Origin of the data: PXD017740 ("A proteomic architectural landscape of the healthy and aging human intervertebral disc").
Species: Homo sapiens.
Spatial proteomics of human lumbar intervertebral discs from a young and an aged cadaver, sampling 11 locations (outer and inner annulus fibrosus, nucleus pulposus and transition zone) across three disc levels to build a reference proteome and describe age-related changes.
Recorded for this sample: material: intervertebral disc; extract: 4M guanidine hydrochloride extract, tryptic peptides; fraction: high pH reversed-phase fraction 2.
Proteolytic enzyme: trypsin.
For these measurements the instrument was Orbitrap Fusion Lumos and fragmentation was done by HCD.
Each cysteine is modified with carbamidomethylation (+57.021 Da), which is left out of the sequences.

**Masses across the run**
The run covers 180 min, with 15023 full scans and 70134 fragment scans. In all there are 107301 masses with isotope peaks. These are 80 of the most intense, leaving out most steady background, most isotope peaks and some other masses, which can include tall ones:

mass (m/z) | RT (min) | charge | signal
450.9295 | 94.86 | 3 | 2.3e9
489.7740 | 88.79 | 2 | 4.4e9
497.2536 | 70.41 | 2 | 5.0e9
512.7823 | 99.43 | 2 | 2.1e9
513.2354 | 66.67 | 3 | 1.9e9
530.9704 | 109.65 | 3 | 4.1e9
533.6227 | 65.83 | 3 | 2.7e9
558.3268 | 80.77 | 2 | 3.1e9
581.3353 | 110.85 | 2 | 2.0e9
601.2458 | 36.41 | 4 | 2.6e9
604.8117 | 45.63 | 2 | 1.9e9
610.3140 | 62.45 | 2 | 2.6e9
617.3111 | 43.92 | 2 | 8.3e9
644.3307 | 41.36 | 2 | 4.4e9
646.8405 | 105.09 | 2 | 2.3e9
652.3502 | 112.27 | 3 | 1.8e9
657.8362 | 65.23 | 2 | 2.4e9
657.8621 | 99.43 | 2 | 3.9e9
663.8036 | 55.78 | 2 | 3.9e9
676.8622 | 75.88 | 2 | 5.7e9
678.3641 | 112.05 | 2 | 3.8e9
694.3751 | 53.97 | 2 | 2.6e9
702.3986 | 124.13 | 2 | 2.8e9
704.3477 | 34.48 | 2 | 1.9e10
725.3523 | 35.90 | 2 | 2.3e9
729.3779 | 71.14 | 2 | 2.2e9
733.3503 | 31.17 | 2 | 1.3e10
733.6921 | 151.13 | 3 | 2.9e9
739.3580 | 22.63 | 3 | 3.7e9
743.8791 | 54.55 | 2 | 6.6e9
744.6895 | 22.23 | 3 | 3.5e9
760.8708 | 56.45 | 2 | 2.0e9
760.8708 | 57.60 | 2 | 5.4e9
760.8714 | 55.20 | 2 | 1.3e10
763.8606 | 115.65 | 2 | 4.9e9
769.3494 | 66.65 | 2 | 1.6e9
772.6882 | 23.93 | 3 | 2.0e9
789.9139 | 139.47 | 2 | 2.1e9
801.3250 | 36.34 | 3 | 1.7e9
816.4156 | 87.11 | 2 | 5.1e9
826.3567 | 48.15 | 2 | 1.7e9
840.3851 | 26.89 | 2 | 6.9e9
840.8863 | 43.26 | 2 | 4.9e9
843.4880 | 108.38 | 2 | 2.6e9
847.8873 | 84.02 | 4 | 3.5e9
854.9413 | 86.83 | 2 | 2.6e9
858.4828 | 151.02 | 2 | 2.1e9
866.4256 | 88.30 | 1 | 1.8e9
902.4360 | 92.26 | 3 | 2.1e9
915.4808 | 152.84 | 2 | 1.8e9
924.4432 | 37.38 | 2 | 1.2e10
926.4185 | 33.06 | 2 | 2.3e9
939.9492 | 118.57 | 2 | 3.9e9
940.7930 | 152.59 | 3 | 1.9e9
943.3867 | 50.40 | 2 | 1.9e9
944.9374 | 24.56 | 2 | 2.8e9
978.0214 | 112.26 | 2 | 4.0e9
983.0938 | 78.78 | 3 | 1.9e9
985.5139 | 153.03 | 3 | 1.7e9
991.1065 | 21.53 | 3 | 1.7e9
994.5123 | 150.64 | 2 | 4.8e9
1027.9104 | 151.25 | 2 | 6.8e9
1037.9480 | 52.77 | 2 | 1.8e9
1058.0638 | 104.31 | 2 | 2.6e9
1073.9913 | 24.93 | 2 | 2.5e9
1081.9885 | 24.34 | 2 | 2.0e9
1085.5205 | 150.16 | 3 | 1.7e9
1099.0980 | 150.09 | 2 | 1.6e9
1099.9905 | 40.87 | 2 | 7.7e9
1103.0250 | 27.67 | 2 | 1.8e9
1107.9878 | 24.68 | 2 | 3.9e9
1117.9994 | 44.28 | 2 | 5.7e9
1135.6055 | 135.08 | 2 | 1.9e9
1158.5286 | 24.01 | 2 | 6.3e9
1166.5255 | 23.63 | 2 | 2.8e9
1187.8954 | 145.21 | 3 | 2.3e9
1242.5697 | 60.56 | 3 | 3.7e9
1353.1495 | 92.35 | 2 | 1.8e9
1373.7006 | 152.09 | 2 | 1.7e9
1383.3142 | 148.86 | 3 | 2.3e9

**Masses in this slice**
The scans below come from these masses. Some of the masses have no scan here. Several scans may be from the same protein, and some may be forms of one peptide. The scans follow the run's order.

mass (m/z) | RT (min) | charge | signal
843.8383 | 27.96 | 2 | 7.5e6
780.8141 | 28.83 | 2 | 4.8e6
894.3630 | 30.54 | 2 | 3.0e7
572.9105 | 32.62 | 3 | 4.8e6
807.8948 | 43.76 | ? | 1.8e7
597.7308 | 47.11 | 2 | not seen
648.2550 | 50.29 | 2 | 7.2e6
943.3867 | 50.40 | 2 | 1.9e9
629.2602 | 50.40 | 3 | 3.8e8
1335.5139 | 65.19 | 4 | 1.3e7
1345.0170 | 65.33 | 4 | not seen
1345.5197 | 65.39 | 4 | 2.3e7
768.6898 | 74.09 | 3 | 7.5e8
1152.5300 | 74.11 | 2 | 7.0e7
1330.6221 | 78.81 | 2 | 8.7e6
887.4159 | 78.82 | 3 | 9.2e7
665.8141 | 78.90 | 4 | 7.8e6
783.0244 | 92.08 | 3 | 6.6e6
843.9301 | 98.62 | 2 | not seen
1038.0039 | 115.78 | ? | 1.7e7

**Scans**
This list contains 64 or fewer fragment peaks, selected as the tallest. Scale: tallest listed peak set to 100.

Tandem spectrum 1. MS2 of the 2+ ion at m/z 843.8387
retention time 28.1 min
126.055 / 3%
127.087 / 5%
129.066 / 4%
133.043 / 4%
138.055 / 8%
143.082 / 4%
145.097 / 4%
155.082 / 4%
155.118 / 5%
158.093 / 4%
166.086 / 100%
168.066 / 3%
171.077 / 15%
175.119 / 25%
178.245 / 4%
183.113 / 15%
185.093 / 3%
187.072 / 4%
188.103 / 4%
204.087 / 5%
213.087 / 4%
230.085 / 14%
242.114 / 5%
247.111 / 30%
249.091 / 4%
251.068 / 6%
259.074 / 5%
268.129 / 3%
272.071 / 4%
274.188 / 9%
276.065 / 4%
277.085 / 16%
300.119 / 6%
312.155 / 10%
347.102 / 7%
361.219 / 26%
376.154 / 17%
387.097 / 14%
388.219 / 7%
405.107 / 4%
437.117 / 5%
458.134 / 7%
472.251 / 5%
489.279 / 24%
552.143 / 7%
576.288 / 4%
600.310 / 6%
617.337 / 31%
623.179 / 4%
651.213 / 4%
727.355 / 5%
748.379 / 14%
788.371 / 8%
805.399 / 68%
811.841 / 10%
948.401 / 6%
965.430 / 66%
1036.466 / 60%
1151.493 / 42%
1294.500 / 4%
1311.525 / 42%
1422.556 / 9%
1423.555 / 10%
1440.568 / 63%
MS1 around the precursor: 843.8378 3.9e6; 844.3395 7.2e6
Best match: VM[Oxidation]ECDACGMQQSVR
Chance of being right: 0.99
Peak identities:
mz,ion
805.40,y7
965.43,y8
1440.57,y12
1036.47,y9
1151.49,y10
1311.53,y11
617.34,y5
247.11,b2
361.22,y3
175.12,y1
489.28,y4
376.15,b3
277.09,M[Oxidation]E internal
183.11,b2-CH4SO
748.38,y6
387.10,ECD-H2O internal
811.84,prec-CH4SO^2
312.16,b3-CH4SO
1423.56,y12-H2O M+1
274.19,y2
1422.56,y12-H2O
788.37,y7-NH3
552.14,M[Oxidation]ECD internal
347.10,CDA internal
948.40,y8-NH3
600.31,y5-NH3
437.12,M[Oxidation]EC internal
259.07,M[Oxidation]E-H2O internal
472.25,y4-NH3
405.11,ECD internal
276.07,CD internal
651.21,b5
249.09,M[Oxidation]E-CO internal
1294.50,y11-NH3
133.04,imm C(cam)
187.07,DA internal
158.09,y1-NH3

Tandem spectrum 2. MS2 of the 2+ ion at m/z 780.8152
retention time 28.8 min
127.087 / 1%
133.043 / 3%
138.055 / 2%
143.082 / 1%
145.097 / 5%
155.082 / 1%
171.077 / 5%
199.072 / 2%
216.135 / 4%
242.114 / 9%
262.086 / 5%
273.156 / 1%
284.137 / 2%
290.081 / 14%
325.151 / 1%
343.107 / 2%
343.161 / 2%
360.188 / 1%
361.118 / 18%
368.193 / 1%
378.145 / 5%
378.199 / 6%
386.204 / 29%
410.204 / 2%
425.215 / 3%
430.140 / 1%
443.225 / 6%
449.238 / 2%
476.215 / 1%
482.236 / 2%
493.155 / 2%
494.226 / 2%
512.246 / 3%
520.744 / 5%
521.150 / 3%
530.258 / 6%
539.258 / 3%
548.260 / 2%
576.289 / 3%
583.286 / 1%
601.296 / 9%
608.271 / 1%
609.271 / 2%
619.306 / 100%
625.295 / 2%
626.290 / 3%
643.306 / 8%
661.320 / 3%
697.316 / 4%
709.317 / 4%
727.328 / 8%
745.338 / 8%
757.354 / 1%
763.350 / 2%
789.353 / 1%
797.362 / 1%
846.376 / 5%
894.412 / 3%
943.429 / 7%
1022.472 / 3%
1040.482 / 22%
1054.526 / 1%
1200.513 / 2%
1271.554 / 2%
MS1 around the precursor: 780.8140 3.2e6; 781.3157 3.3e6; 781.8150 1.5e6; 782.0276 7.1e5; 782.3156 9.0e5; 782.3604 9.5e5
Best match: CEACPPGYSGPTHQ
Chance of being right: 0.99
Peak identities:
mz,ion
1040.48,y10
361.12,b3
290.08,b2
242.11,SGP internal
943.43,y9
520.74,y10^2
846.38,y8
262.09,a2
626.29,y6
539.26,y5
133.04,a1
521.15,b4
1022.47,y10-H2O
493.16,a4
343.16,SGPT internal
343.11,b3-H2O
284.14,y2
482.24,y4
1200.51,y11
1271.55,y12
789.35,y7

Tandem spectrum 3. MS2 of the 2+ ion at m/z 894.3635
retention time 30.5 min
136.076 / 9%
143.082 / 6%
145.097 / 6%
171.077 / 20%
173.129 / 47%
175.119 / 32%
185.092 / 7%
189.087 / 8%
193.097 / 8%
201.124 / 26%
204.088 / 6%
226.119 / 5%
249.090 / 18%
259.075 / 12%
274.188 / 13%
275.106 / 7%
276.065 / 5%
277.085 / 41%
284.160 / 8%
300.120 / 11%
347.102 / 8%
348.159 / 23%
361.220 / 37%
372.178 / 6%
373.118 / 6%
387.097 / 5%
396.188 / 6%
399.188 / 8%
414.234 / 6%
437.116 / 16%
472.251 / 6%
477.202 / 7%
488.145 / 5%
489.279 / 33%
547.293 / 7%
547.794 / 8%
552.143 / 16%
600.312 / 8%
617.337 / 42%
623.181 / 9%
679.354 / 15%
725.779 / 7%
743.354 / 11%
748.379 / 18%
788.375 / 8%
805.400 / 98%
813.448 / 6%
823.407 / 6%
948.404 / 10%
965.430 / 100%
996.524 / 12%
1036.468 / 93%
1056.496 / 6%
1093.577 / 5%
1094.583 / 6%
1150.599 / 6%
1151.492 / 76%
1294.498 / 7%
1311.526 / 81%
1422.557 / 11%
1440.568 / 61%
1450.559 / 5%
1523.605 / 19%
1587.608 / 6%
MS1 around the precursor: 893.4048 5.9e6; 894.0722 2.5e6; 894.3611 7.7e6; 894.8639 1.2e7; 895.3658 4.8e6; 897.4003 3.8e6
Compared with scan 1, the neutral mass is about 101.05 Da heavier. Recurring here: scan 1's y5, y6, y7, y8, y9, y10, y11 and y12. Shifted by that mass: scan 1's b2 to 348.16 (b3 here), b3 to 477.20 (b4 here).
Best match: TVM[Oxidation]ECDACGMQQSVR
Chance of being right: 0.99
Peak identities:
mz,ion
965.43,y8
805.40,y7
1036.47,y9
1311.53,y11
1151.49,y10
1440.57,y12
173.13,a2
617.34,y5
277.09,M[Oxidation]E internal
361.22,y3
489.28,y4
175.12,y1
201.12,b2
348.16,b3
1523.61,y13-CH4SO
748.38,y6
249.09,M[Oxidation]E-CO internal
552.14,M[Oxidation]ECD internal
437.12,M[Oxidation]EC internal
274.19,y2
259.08,M[Oxidation]E-H2O internal
1422.56,y12-H2O
948.40,y8-NH3
284.16,b3-CH4SO
788.38,y7-NH3
347.10,CDA internal
600.31,y5-NH3
477.20,b4
1294.50,y11-NH3
1587.61,y13
472.25,y4-NH3
276.07,CD internal

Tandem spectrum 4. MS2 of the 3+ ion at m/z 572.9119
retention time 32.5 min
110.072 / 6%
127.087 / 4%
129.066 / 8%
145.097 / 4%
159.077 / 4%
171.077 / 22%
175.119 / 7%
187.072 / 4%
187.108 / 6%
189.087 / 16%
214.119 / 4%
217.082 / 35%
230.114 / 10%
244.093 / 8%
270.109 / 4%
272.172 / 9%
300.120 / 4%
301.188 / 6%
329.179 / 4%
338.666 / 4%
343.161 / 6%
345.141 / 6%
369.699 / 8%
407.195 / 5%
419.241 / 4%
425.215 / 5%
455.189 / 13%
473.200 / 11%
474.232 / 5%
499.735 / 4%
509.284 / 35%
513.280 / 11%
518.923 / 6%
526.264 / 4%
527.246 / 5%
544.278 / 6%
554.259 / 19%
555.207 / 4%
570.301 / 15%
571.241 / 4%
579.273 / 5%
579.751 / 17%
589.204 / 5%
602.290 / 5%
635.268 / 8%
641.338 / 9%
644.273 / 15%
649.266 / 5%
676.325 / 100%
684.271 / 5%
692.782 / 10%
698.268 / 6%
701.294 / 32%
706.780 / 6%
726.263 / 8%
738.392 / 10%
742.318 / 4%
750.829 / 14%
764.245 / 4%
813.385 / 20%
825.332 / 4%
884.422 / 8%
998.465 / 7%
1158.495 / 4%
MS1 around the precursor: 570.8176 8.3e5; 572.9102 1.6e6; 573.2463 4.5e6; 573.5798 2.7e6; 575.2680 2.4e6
Best match: TDVNECNAHPCFPR
Chance of being right: 0.99
Peak identities:
mz,ion
676.33,y5
217.08,b2
701.29,y11^2
813.39,y6
579.75,y9^2
189.09,a2
644.27,y10^2
750.83,y12^2
692.78,y11-NH3^2
272.17,y2
244.09,NE internal
884.42,y7
635.27,y10-H2O^2
175.12,y1
998.47,y8
110.07,imm H
343.16,VNE internal
407.20,y6^2
579.27,y4
1158.50,y9
214.12,VN internal
742.32,y12-NH3^2
499.74,y8^2
419.24,y3
571.24,y9-NH3^2
338.67,y5^2

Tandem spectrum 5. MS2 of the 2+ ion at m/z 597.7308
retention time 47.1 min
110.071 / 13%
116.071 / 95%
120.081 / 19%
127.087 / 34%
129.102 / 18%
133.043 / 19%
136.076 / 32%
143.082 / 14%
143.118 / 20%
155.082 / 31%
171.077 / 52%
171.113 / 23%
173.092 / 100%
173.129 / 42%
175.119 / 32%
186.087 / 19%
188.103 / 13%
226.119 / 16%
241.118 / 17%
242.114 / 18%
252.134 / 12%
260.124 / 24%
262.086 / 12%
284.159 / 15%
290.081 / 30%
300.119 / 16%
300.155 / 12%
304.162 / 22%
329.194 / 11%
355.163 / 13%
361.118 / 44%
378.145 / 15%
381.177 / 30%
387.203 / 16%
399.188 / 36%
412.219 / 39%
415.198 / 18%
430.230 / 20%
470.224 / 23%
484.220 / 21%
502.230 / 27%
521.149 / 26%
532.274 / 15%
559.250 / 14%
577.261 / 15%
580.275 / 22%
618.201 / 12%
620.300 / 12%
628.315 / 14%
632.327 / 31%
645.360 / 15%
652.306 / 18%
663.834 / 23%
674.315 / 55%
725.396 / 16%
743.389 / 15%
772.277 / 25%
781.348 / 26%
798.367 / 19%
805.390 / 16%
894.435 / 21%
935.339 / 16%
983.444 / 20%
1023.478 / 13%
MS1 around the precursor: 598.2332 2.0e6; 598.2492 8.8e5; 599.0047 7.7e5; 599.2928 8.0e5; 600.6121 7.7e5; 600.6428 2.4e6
Compared with scan 2, this peptide measures about 366.17 Da lighter. The peaks in common include that scan's b2, b3 and b4. Shifted by that mass: that scan's y4 to 116.07 (y1 here), y5 to 173.09 (y2 here), y6 to 260.12 (y3 here), y9 to 577.26 (y6 here), y10 to 674.32 (y7 here).
Best match: CEACPPGYSGP
Chance of being right: 0.99
Peak identities:
mz,ion
173.09,y2
116.07,y1
674.32,y7
361.12,b3
136.08,imm Y
155.08,y2-H2O
290.08,b2
502.23,PPGYS internal
521.15,b4
772.28,b7
260.12,y3
133.04,a1
415.20,PPGY internal
242.11,y3-H2O
935.34,b8
577.26,y6
559.25,y6-H2O
262.09,a2
618.20,b5
252.13,PPG internal

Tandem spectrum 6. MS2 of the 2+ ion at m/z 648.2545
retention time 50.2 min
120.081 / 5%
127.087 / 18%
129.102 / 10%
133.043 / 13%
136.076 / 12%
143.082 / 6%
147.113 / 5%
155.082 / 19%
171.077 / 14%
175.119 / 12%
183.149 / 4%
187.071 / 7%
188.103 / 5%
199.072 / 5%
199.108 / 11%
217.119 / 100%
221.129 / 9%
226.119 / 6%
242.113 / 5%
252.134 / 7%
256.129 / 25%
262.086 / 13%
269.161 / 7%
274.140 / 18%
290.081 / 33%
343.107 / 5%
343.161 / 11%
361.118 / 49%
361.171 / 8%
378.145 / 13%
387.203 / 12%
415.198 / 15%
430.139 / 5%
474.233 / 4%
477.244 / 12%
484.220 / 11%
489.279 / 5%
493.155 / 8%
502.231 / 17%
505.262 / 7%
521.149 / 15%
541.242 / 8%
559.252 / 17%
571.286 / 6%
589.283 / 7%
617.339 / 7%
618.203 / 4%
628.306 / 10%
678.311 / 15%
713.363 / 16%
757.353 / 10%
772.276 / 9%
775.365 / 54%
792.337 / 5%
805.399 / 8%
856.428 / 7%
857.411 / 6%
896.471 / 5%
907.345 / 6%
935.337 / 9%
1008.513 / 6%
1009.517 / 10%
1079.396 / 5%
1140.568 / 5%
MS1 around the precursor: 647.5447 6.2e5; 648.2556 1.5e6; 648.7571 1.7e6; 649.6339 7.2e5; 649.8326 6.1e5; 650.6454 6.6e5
Against scan 5, this peptide measures about 101.05 Da heavier. The peaks in common include scan 5's b2, b3, b4, b5, b7 and b8. Shifted by that mass: that scan's y1 to 217.12 (y2 here), y2 to 274.14 (y3 here), y3 to 361.17 (y4 here), y6 to 678.31 (y7 here), y7 to 775.37 (y8 here).
Best match: CEACPPGYSGPT
Chance of being right: 0.99
Peak identities:
mz,ion
217.12,y2
775.37,y8
361.12,b3
290.08,b2
256.13,y3-H2O
155.08,PG internal
274.14,y3
127.09,PG-CO internal
502.23,PPGYS internal
559.25,PPGYSG internal
415.20,PPGY internal
521.15,b4
678.31,y7
133.04,a1
262.09,a2
136.08,imm Y
343.16,y4-H2O
199.11,y2-H2O
757.35,y8-H2O
935.34,b8
772.28,b7
361.17,y4
493.16,a4
252.13,PPG internal
907.35,a8
1079.40,b10
343.11,b3-H2O
242.11,SGP internal
618.20,b5

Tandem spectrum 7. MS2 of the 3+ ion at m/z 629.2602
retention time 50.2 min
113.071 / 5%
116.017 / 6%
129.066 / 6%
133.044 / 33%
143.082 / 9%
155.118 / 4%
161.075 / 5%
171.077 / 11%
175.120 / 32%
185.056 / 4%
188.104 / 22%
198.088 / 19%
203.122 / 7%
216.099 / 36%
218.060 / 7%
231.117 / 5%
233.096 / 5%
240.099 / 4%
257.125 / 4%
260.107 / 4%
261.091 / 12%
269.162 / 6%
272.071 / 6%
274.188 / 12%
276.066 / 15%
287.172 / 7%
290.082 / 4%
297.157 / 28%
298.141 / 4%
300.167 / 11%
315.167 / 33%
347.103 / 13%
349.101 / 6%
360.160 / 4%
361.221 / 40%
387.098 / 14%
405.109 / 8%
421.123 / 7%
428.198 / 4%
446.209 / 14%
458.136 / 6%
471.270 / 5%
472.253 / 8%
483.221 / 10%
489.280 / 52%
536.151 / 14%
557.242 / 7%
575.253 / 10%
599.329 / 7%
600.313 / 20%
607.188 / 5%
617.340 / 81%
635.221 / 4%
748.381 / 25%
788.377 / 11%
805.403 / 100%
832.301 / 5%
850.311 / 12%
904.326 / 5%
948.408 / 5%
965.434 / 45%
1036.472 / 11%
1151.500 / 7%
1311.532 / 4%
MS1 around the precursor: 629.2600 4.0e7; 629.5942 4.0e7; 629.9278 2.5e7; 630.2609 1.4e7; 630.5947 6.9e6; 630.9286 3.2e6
Against scan 3, the neutral mass is about 98.05 Da heavier. The peaks in common include scan 3's y4, y5, y6, y7, y8, y9, y10 and y11. Moved by the same mass: scan 3's b3 to 446.21 (b4 here), b4 to 575.25 (b5 here).
Best match: NTVMECDACGMQQSVR
Chance of being right: 0.99
Peak identities:
mz,ion
805.40,y7
617.34,y5
489.28,y4
965.43,y8
361.22,y3
216.10,b2
133.04,imm C(cam)
315.17,b3
175.12,y1
297.16,b3-H2O
748.38,y6
188.10,a2
600.31,y5-NH3
198.09,b2-H2O
276.07,CD internal
536.15,MECD internal
446.21,b4
387.10,ECD-H2O internal
347.10,CDA internal
261.09,ME internal
274.19,y2
850.31,b7
788.38,y7-NH3
1036.47,y9
300.17,y5-H2O^2
575.25,b5
483.22,y8^2
472.25,y4-NH3
405.11,ECD internal
203.12,VM-CO internal
421.12,MEC internal
287.17,a3
557.24,b5-H2O
218.06,CG internal
1151.50,y10
599.33,y5-H2O
349.10,CGM internal
272.07,EC-H2O internal
948.41,y8-NH3
231.12,VM internal
233.10,ME-CO internal
471.27,y4-H2O
832.30,b7-H2O
904.33,b8-NH3
428.20,b4-H2O
360.16,VME internal
1311.53,y11
298.14,b3-NH3
290.08,EC internal
260.11,MQ internal
257.13,QQ internal

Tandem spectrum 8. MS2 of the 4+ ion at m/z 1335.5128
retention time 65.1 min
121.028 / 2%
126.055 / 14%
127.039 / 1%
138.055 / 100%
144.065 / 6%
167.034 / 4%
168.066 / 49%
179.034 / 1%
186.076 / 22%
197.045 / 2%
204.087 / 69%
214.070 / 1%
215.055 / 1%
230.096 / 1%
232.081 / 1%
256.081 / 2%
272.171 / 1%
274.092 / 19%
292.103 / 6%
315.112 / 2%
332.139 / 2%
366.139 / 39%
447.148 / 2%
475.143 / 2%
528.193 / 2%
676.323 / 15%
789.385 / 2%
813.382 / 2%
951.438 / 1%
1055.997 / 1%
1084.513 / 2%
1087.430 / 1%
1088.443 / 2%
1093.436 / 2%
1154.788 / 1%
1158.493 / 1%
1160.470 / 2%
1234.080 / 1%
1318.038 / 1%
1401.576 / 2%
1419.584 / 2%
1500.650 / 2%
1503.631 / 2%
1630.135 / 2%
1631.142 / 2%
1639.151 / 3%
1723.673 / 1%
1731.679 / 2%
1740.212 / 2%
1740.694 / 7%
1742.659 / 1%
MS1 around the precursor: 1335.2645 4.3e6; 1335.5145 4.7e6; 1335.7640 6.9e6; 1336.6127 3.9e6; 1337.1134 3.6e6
Best match: none found

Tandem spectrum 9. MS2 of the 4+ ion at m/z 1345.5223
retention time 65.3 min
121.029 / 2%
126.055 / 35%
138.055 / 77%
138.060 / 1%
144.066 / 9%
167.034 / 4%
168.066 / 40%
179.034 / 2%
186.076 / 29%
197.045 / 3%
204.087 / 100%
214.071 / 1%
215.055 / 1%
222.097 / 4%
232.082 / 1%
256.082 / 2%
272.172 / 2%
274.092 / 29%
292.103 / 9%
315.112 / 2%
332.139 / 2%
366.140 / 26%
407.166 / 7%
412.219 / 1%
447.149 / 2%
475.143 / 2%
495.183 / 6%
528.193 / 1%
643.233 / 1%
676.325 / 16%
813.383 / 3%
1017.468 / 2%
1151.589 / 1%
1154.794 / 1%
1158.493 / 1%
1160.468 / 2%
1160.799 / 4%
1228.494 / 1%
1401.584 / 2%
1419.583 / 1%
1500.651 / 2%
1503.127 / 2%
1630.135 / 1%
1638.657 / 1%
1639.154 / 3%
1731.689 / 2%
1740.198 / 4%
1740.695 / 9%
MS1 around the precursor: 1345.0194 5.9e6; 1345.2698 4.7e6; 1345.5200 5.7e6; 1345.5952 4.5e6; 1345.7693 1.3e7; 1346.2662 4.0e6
Best match: CGPCPAGFTGNGSHCTDVNECNAHPCFPR carrying about 2102 Da of N-glycan of unsettled composition, taking the precursor as the M+1 isotope peak
Chance of being right: 0.90
Peak identities:
mz,ion
204.09,HexNAc
138.06,HexNAc fragment
168.07,HexNAc-2H2O
186.08,HexNAc-H2O
366.14,HexHexNAc
676.33,y5
1740.70,Y1^2 M+1
144.07,HexNAc fragment
1160.80,Y1^3 M+1
1740.20,Y1^2
1639.15,Y0^2 M+1
813.38,y6
475.14,b4
315.11,b3
1160.47,Y1^3
272.17,y2
1401.58,y11
447.15,a4
1500.65,y12
528.19,Hex2HexNAc
643.23,b6
1158.49,y9
1638.66,Y0^2

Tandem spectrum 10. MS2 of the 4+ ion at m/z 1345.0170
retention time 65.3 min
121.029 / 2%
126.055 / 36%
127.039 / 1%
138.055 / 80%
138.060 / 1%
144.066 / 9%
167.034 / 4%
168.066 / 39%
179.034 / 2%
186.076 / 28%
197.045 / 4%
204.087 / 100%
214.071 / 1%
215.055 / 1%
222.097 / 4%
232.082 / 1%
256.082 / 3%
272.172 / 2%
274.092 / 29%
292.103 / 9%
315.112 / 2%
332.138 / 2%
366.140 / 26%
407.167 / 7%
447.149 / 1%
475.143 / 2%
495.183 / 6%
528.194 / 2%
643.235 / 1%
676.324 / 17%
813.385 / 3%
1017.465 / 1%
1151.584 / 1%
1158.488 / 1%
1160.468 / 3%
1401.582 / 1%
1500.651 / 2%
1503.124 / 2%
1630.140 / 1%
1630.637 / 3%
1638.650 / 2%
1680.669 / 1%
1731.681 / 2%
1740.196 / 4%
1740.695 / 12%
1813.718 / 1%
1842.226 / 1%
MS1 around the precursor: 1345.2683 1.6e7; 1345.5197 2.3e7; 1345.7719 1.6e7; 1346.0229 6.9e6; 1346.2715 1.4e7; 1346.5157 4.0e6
Best match: CGPCPAGFTGNGSHCTDVNECNAHPCFPR carrying about 2101 Da of N-glycan of unsettled composition
Chance of being right: 0.90
Peak identities:
mz,ion
204.09,HexNAc
138.06,HexNAc fragment
168.07,HexNAc-2H2O
274.09,NeuAc-H2O
186.08,HexNAc-H2O
366.14,HexHexNAc
676.32,y5
1740.70,Y1^2 M+1
144.07,HexNAc fragment
292.10,NeuAc
1740.20,Y1^2
813.39,y6
1160.47,Y1^3
475.14,b4
1638.65,Y0^2
315.11,b3
272.17,y2
1500.65,y12
528.19,Hex2HexNAc
1401.58,y11
447.15,a4
643.24,b6
1158.49,y9

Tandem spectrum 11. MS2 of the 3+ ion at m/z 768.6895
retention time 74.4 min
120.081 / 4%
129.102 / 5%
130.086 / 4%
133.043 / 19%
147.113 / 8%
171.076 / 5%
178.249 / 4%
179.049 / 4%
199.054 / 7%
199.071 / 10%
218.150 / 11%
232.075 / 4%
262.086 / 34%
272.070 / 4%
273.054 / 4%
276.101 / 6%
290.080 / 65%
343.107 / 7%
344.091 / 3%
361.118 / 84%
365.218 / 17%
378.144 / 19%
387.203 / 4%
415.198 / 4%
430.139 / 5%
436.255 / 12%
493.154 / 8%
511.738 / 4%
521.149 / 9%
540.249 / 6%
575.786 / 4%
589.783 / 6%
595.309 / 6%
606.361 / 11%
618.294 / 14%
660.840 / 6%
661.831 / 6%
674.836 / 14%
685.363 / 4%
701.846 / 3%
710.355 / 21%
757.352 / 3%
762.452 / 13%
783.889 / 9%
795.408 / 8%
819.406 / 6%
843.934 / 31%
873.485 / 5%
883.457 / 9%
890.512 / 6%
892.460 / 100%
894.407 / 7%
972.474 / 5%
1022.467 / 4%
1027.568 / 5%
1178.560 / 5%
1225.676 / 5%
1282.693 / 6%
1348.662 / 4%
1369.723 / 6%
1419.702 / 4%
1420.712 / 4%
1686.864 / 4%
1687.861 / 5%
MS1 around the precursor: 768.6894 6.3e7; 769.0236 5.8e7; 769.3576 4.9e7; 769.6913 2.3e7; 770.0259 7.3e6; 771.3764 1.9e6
Compared with scan 2, this peptide measures about 743.43 Da heavier. The peaks in common include scan 2's b2, b3 and b4. Shifted by that mass: scan 2's y2 to 1027.57 (y10 here), y4 to 1225.68 (y12 here), y5 to 1282.69 (y13 here), y6 to 1369.72 (y14 here), y9 to 1686.86 (y17 here).
Best match: CEACPPGYSGPTHQGVGLAFAK
Chance of being right: 0.99
Peak identities:
mz,ion
892.46,y18^2
361.12,b3
290.08,b2
262.09,a2
843.93,y17^2
133.04,a1
365.22,y3
762.45,y8
436.26,y4
218.15,y2
606.36,y6
521.15,b4
883.46,y18-H2O^2
795.41,y16^2
147.11,y1
493.15,a4
343.11,b3-H2O
1282.69,y13
1369.72,y14
890.51,y9
873.49,y9-NH3
1225.68,y12
1687.86,y17 M+1
1027.57,y10
972.47,y19^2
129.10,y1-H2O
1686.86,y17
232.08,AC internal
415.20,PPGY internal
120.08,imm F
685.36,y14^2
272.07,b2-H2O
130.09,y1-NH3

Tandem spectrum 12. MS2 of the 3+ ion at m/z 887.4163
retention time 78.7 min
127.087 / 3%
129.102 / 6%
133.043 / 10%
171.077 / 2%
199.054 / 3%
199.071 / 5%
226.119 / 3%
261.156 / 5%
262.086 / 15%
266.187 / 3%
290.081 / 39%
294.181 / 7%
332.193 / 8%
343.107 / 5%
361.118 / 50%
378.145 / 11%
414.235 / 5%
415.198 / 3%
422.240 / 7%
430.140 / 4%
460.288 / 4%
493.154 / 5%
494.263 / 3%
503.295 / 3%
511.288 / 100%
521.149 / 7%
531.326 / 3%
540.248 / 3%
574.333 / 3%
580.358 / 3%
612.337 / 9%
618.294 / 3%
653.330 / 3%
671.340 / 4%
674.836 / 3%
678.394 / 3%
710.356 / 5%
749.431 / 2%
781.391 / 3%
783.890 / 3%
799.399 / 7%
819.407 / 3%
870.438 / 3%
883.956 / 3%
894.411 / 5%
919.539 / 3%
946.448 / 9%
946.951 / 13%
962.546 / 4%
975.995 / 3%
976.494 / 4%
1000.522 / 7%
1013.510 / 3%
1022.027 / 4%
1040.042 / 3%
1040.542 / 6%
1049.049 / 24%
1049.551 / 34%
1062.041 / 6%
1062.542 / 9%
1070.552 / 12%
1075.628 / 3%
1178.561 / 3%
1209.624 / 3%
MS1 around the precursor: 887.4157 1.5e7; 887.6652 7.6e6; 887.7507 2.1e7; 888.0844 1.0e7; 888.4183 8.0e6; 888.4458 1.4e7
Best match: unknown

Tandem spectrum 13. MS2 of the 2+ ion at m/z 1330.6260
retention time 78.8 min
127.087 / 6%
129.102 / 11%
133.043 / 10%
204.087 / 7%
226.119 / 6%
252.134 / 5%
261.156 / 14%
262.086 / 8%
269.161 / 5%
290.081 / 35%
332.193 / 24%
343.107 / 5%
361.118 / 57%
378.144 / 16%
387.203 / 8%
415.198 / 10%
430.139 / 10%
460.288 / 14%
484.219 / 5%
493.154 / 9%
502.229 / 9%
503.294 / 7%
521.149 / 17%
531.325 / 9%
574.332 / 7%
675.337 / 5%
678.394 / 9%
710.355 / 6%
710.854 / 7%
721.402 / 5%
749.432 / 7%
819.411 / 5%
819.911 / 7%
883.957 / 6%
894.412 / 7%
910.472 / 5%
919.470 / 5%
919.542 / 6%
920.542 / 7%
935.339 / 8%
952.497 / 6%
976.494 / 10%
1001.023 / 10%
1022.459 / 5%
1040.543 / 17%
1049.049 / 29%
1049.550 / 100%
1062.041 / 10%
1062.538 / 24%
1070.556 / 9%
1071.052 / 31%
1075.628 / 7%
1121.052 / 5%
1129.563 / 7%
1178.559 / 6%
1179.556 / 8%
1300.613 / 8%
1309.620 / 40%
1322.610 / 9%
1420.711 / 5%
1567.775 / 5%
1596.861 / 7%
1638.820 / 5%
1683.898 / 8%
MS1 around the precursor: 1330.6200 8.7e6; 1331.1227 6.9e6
Best match: unknown

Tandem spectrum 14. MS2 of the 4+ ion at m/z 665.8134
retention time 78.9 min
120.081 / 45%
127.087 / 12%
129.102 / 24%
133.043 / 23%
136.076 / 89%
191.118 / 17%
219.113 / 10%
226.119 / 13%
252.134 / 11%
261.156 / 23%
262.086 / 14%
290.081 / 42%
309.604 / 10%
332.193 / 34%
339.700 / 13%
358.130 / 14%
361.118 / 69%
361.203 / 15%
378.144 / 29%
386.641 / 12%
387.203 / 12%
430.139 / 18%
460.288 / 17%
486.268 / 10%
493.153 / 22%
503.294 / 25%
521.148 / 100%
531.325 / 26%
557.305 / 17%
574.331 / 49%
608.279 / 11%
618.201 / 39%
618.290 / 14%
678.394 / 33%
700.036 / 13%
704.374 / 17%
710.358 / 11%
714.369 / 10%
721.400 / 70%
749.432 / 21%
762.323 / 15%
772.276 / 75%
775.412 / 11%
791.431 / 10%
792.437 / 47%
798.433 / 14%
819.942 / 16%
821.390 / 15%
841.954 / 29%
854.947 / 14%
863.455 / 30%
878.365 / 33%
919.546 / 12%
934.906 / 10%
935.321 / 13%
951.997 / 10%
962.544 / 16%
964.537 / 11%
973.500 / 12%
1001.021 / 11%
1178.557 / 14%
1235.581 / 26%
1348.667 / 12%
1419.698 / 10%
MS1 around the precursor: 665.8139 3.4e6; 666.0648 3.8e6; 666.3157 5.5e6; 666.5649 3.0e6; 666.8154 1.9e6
Relative to scan 11, this peptide measures about 356.18 Da heavier. Shared peaks include scan 11's b2, b3 and b4. Moved by the same mass: that scan's y1 to 503.29 (y4 here), y2 to 574.33 (y5 here), y3 to 721.40 (y6 here), y4 to 792.44 (y7 here), y6 to 962.54 (y9 here).
Best match: CEACPPGYSGPTHQGVGLAFAK[Carbamyl]ANK
Chance of being right: 0.90
Peak identities:
mz,ion
521.15,b4
136.08,imm Y
772.28,b7
721.40,y6
361.12,b3
574.33,y5
792.44,y7
120.08,imm F
290.08,b2
618.20,b5
332.19,y3
878.37,b17^2
863.46,y17^2
503.29,y4
129.10,y1-H2O
133.04,a1
261.16,y2
493.15,a4
191.12,AF-CO internal
704.37,y6-NH3
557.31,y5-NH3
819.94,y16^2
962.54,y9
361.20,y6^2
262.09,a2
854.95,y17-NH3^2
973.50,y19^2
252.13,PPG internal
775.41,y7-NH3
486.27,y4-NH3
934.91,b18^2
219.11,AF internal
791.43,y15^2

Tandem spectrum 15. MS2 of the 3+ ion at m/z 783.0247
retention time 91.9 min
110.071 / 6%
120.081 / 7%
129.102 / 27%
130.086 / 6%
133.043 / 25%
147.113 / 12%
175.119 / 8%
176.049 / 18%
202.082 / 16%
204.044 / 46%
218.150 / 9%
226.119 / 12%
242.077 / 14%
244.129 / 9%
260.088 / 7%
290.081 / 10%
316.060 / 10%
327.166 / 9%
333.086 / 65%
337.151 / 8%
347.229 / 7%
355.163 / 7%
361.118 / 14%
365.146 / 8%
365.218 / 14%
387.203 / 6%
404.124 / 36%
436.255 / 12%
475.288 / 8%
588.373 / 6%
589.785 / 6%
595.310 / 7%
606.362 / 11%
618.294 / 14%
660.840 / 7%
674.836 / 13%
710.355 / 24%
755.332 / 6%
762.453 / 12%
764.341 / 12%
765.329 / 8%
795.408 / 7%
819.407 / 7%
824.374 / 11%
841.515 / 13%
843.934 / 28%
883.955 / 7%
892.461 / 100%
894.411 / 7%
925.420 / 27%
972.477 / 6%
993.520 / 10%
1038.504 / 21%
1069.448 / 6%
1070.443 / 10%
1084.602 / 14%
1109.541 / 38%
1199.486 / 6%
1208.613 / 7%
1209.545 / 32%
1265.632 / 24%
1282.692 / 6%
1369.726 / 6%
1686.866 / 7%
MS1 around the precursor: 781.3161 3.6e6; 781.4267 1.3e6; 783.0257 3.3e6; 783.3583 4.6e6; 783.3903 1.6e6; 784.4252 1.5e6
Against scan 11, the neutral mass is about 43.01 Da heavier. Shared peaks include scan 11's y8, y13, y14, y16^2, y17, y17^2, y18^2 and y19^2. Shifted by that mass: that scan's b2 to 333.09, b3 to 404.12.
Best match: [Carbamyl]-CEACPPGYSGPTHQGVGLAFAK
Chance of being right: 0.90
Peak identities:
mz,ion
892.46,y18^2
333.09,b2
204.04,b1
404.12,b3
843.93,y17^2
129.10,y1-H2O
133.04,imm C(cam)
176.05,a1
365.22,y3
361.12,EAC internal
436.26,y4
147.11,y1
762.45,y8
606.36,y6
218.15,y2
365.15,GYSG internal
795.41,y16^2
120.08,imm F
883.96,y18-NH3^2
1686.87,y17
110.07,imm H
972.48,y19^2
1369.73,y14
130.09,y1-NH3
1282.69,y13

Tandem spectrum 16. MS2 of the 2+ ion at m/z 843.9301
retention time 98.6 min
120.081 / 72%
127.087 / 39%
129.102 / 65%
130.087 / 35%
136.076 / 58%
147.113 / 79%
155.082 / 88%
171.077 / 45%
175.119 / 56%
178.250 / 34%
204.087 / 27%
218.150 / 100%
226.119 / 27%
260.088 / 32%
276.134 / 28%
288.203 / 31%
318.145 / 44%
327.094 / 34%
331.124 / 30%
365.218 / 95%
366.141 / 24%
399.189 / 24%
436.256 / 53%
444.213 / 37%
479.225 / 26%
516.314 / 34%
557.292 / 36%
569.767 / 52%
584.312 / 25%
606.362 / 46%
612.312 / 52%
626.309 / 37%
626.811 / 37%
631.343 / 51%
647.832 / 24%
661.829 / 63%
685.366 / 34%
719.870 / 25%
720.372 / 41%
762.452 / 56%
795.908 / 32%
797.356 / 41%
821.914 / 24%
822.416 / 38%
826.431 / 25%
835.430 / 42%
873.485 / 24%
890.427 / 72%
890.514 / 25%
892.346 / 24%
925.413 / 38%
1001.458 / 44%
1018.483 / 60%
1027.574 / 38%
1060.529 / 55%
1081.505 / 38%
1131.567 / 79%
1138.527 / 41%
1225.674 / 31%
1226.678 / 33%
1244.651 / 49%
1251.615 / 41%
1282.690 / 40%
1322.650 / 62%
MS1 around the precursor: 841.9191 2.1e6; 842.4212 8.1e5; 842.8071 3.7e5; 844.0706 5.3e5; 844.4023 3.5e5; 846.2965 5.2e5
Compared with scan 11, this peptide measures about 617.20 Da lighter. Shared peaks include scan 11's y4, y6, y8, y9, y10, y12, y13 and y14^2.
Best match: PGYSGPTHQGVGLAFAK
Chance of being right: 0.99
Peak identities:
mz,ion
218.15,y2
365.22,y3
155.08,b2
147.11,y1
120.08,imm F
129.10,y1-H2O
661.83,b14^2
1322.65,b14
136.08,imm Y
762.45,y8
436.26,y4
569.77,b12^2
606.36,y6
318.15,b3
835.43,prec-NH3^2
1251.62,b13
797.36,b8
1138.53,b12
1282.69,y13
127.09,a2
1027.57,y10
925.41,b9
1081.51,b11
626.81,b13^2 M+1
626.31,b13^2
130.09,y1-NH3
685.37,y14^2
1226.68,y12 M+1
1225.67,y12
890.51,y9
873.49,y9-NH3

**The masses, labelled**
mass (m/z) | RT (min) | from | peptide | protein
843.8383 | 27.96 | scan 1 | VM[Oxidation]ECDACGMQQSVR | COMP
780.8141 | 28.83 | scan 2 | CEACPPGYSGPTHQ | COMP
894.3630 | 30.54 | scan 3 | TVM[Oxidation]ECDACGMQQSVR | COMP
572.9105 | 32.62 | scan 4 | TDVNECNAHPCFPR | COMP
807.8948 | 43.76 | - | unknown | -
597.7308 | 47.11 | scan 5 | CEACPPGYSGP | COMP
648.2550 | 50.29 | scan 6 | CEACPPGYSGPT | COMP
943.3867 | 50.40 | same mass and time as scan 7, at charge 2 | NTVMECDACGMQQSVR | COMP
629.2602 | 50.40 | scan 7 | NTVMECDACGMQQSVR | COMP
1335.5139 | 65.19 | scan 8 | unknown | -
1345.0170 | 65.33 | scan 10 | CGPCPAGFTGNGSHCTDVNECNAHPCFPR with an N-glycan of about 2101 Da, composition not settled | COMP
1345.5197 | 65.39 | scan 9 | CGPCPAGFTGNGSHCTDVNECNAHPCFPR plus an N-glycan near 2102 Da; its composition is open, taking the precursor as the M+1 isotope peak | COMP
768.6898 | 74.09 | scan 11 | CEACPPGYSGPTHQGVGLAFAK | COMP
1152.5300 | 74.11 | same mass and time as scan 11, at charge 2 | CEACPPGYSGPTHQGVGLAFAK | COMP
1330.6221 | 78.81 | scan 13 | unknown | -
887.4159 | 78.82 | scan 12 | unknown | -
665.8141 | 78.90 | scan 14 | CEACPPGYSGPTHQGVGLAFAK[Carbamyl]ANK | COMP
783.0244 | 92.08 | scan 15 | [Carbamyl]-CEACPPGYSGPTHQGVGLAFAK | COMP
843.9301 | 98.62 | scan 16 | PGYSGPTHQGVGLAFAK | COMP
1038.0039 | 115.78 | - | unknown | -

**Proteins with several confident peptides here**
- Scans 1, 2, 3, 4, 5, 6, 7, 9, 10, 11, 14, 15 and 16: 11 peptides of Cartilage oligomeric matrix protein (COMP, P49747). These scans cover residues 64-79, 111-139 and 151-175 of its 757 residues.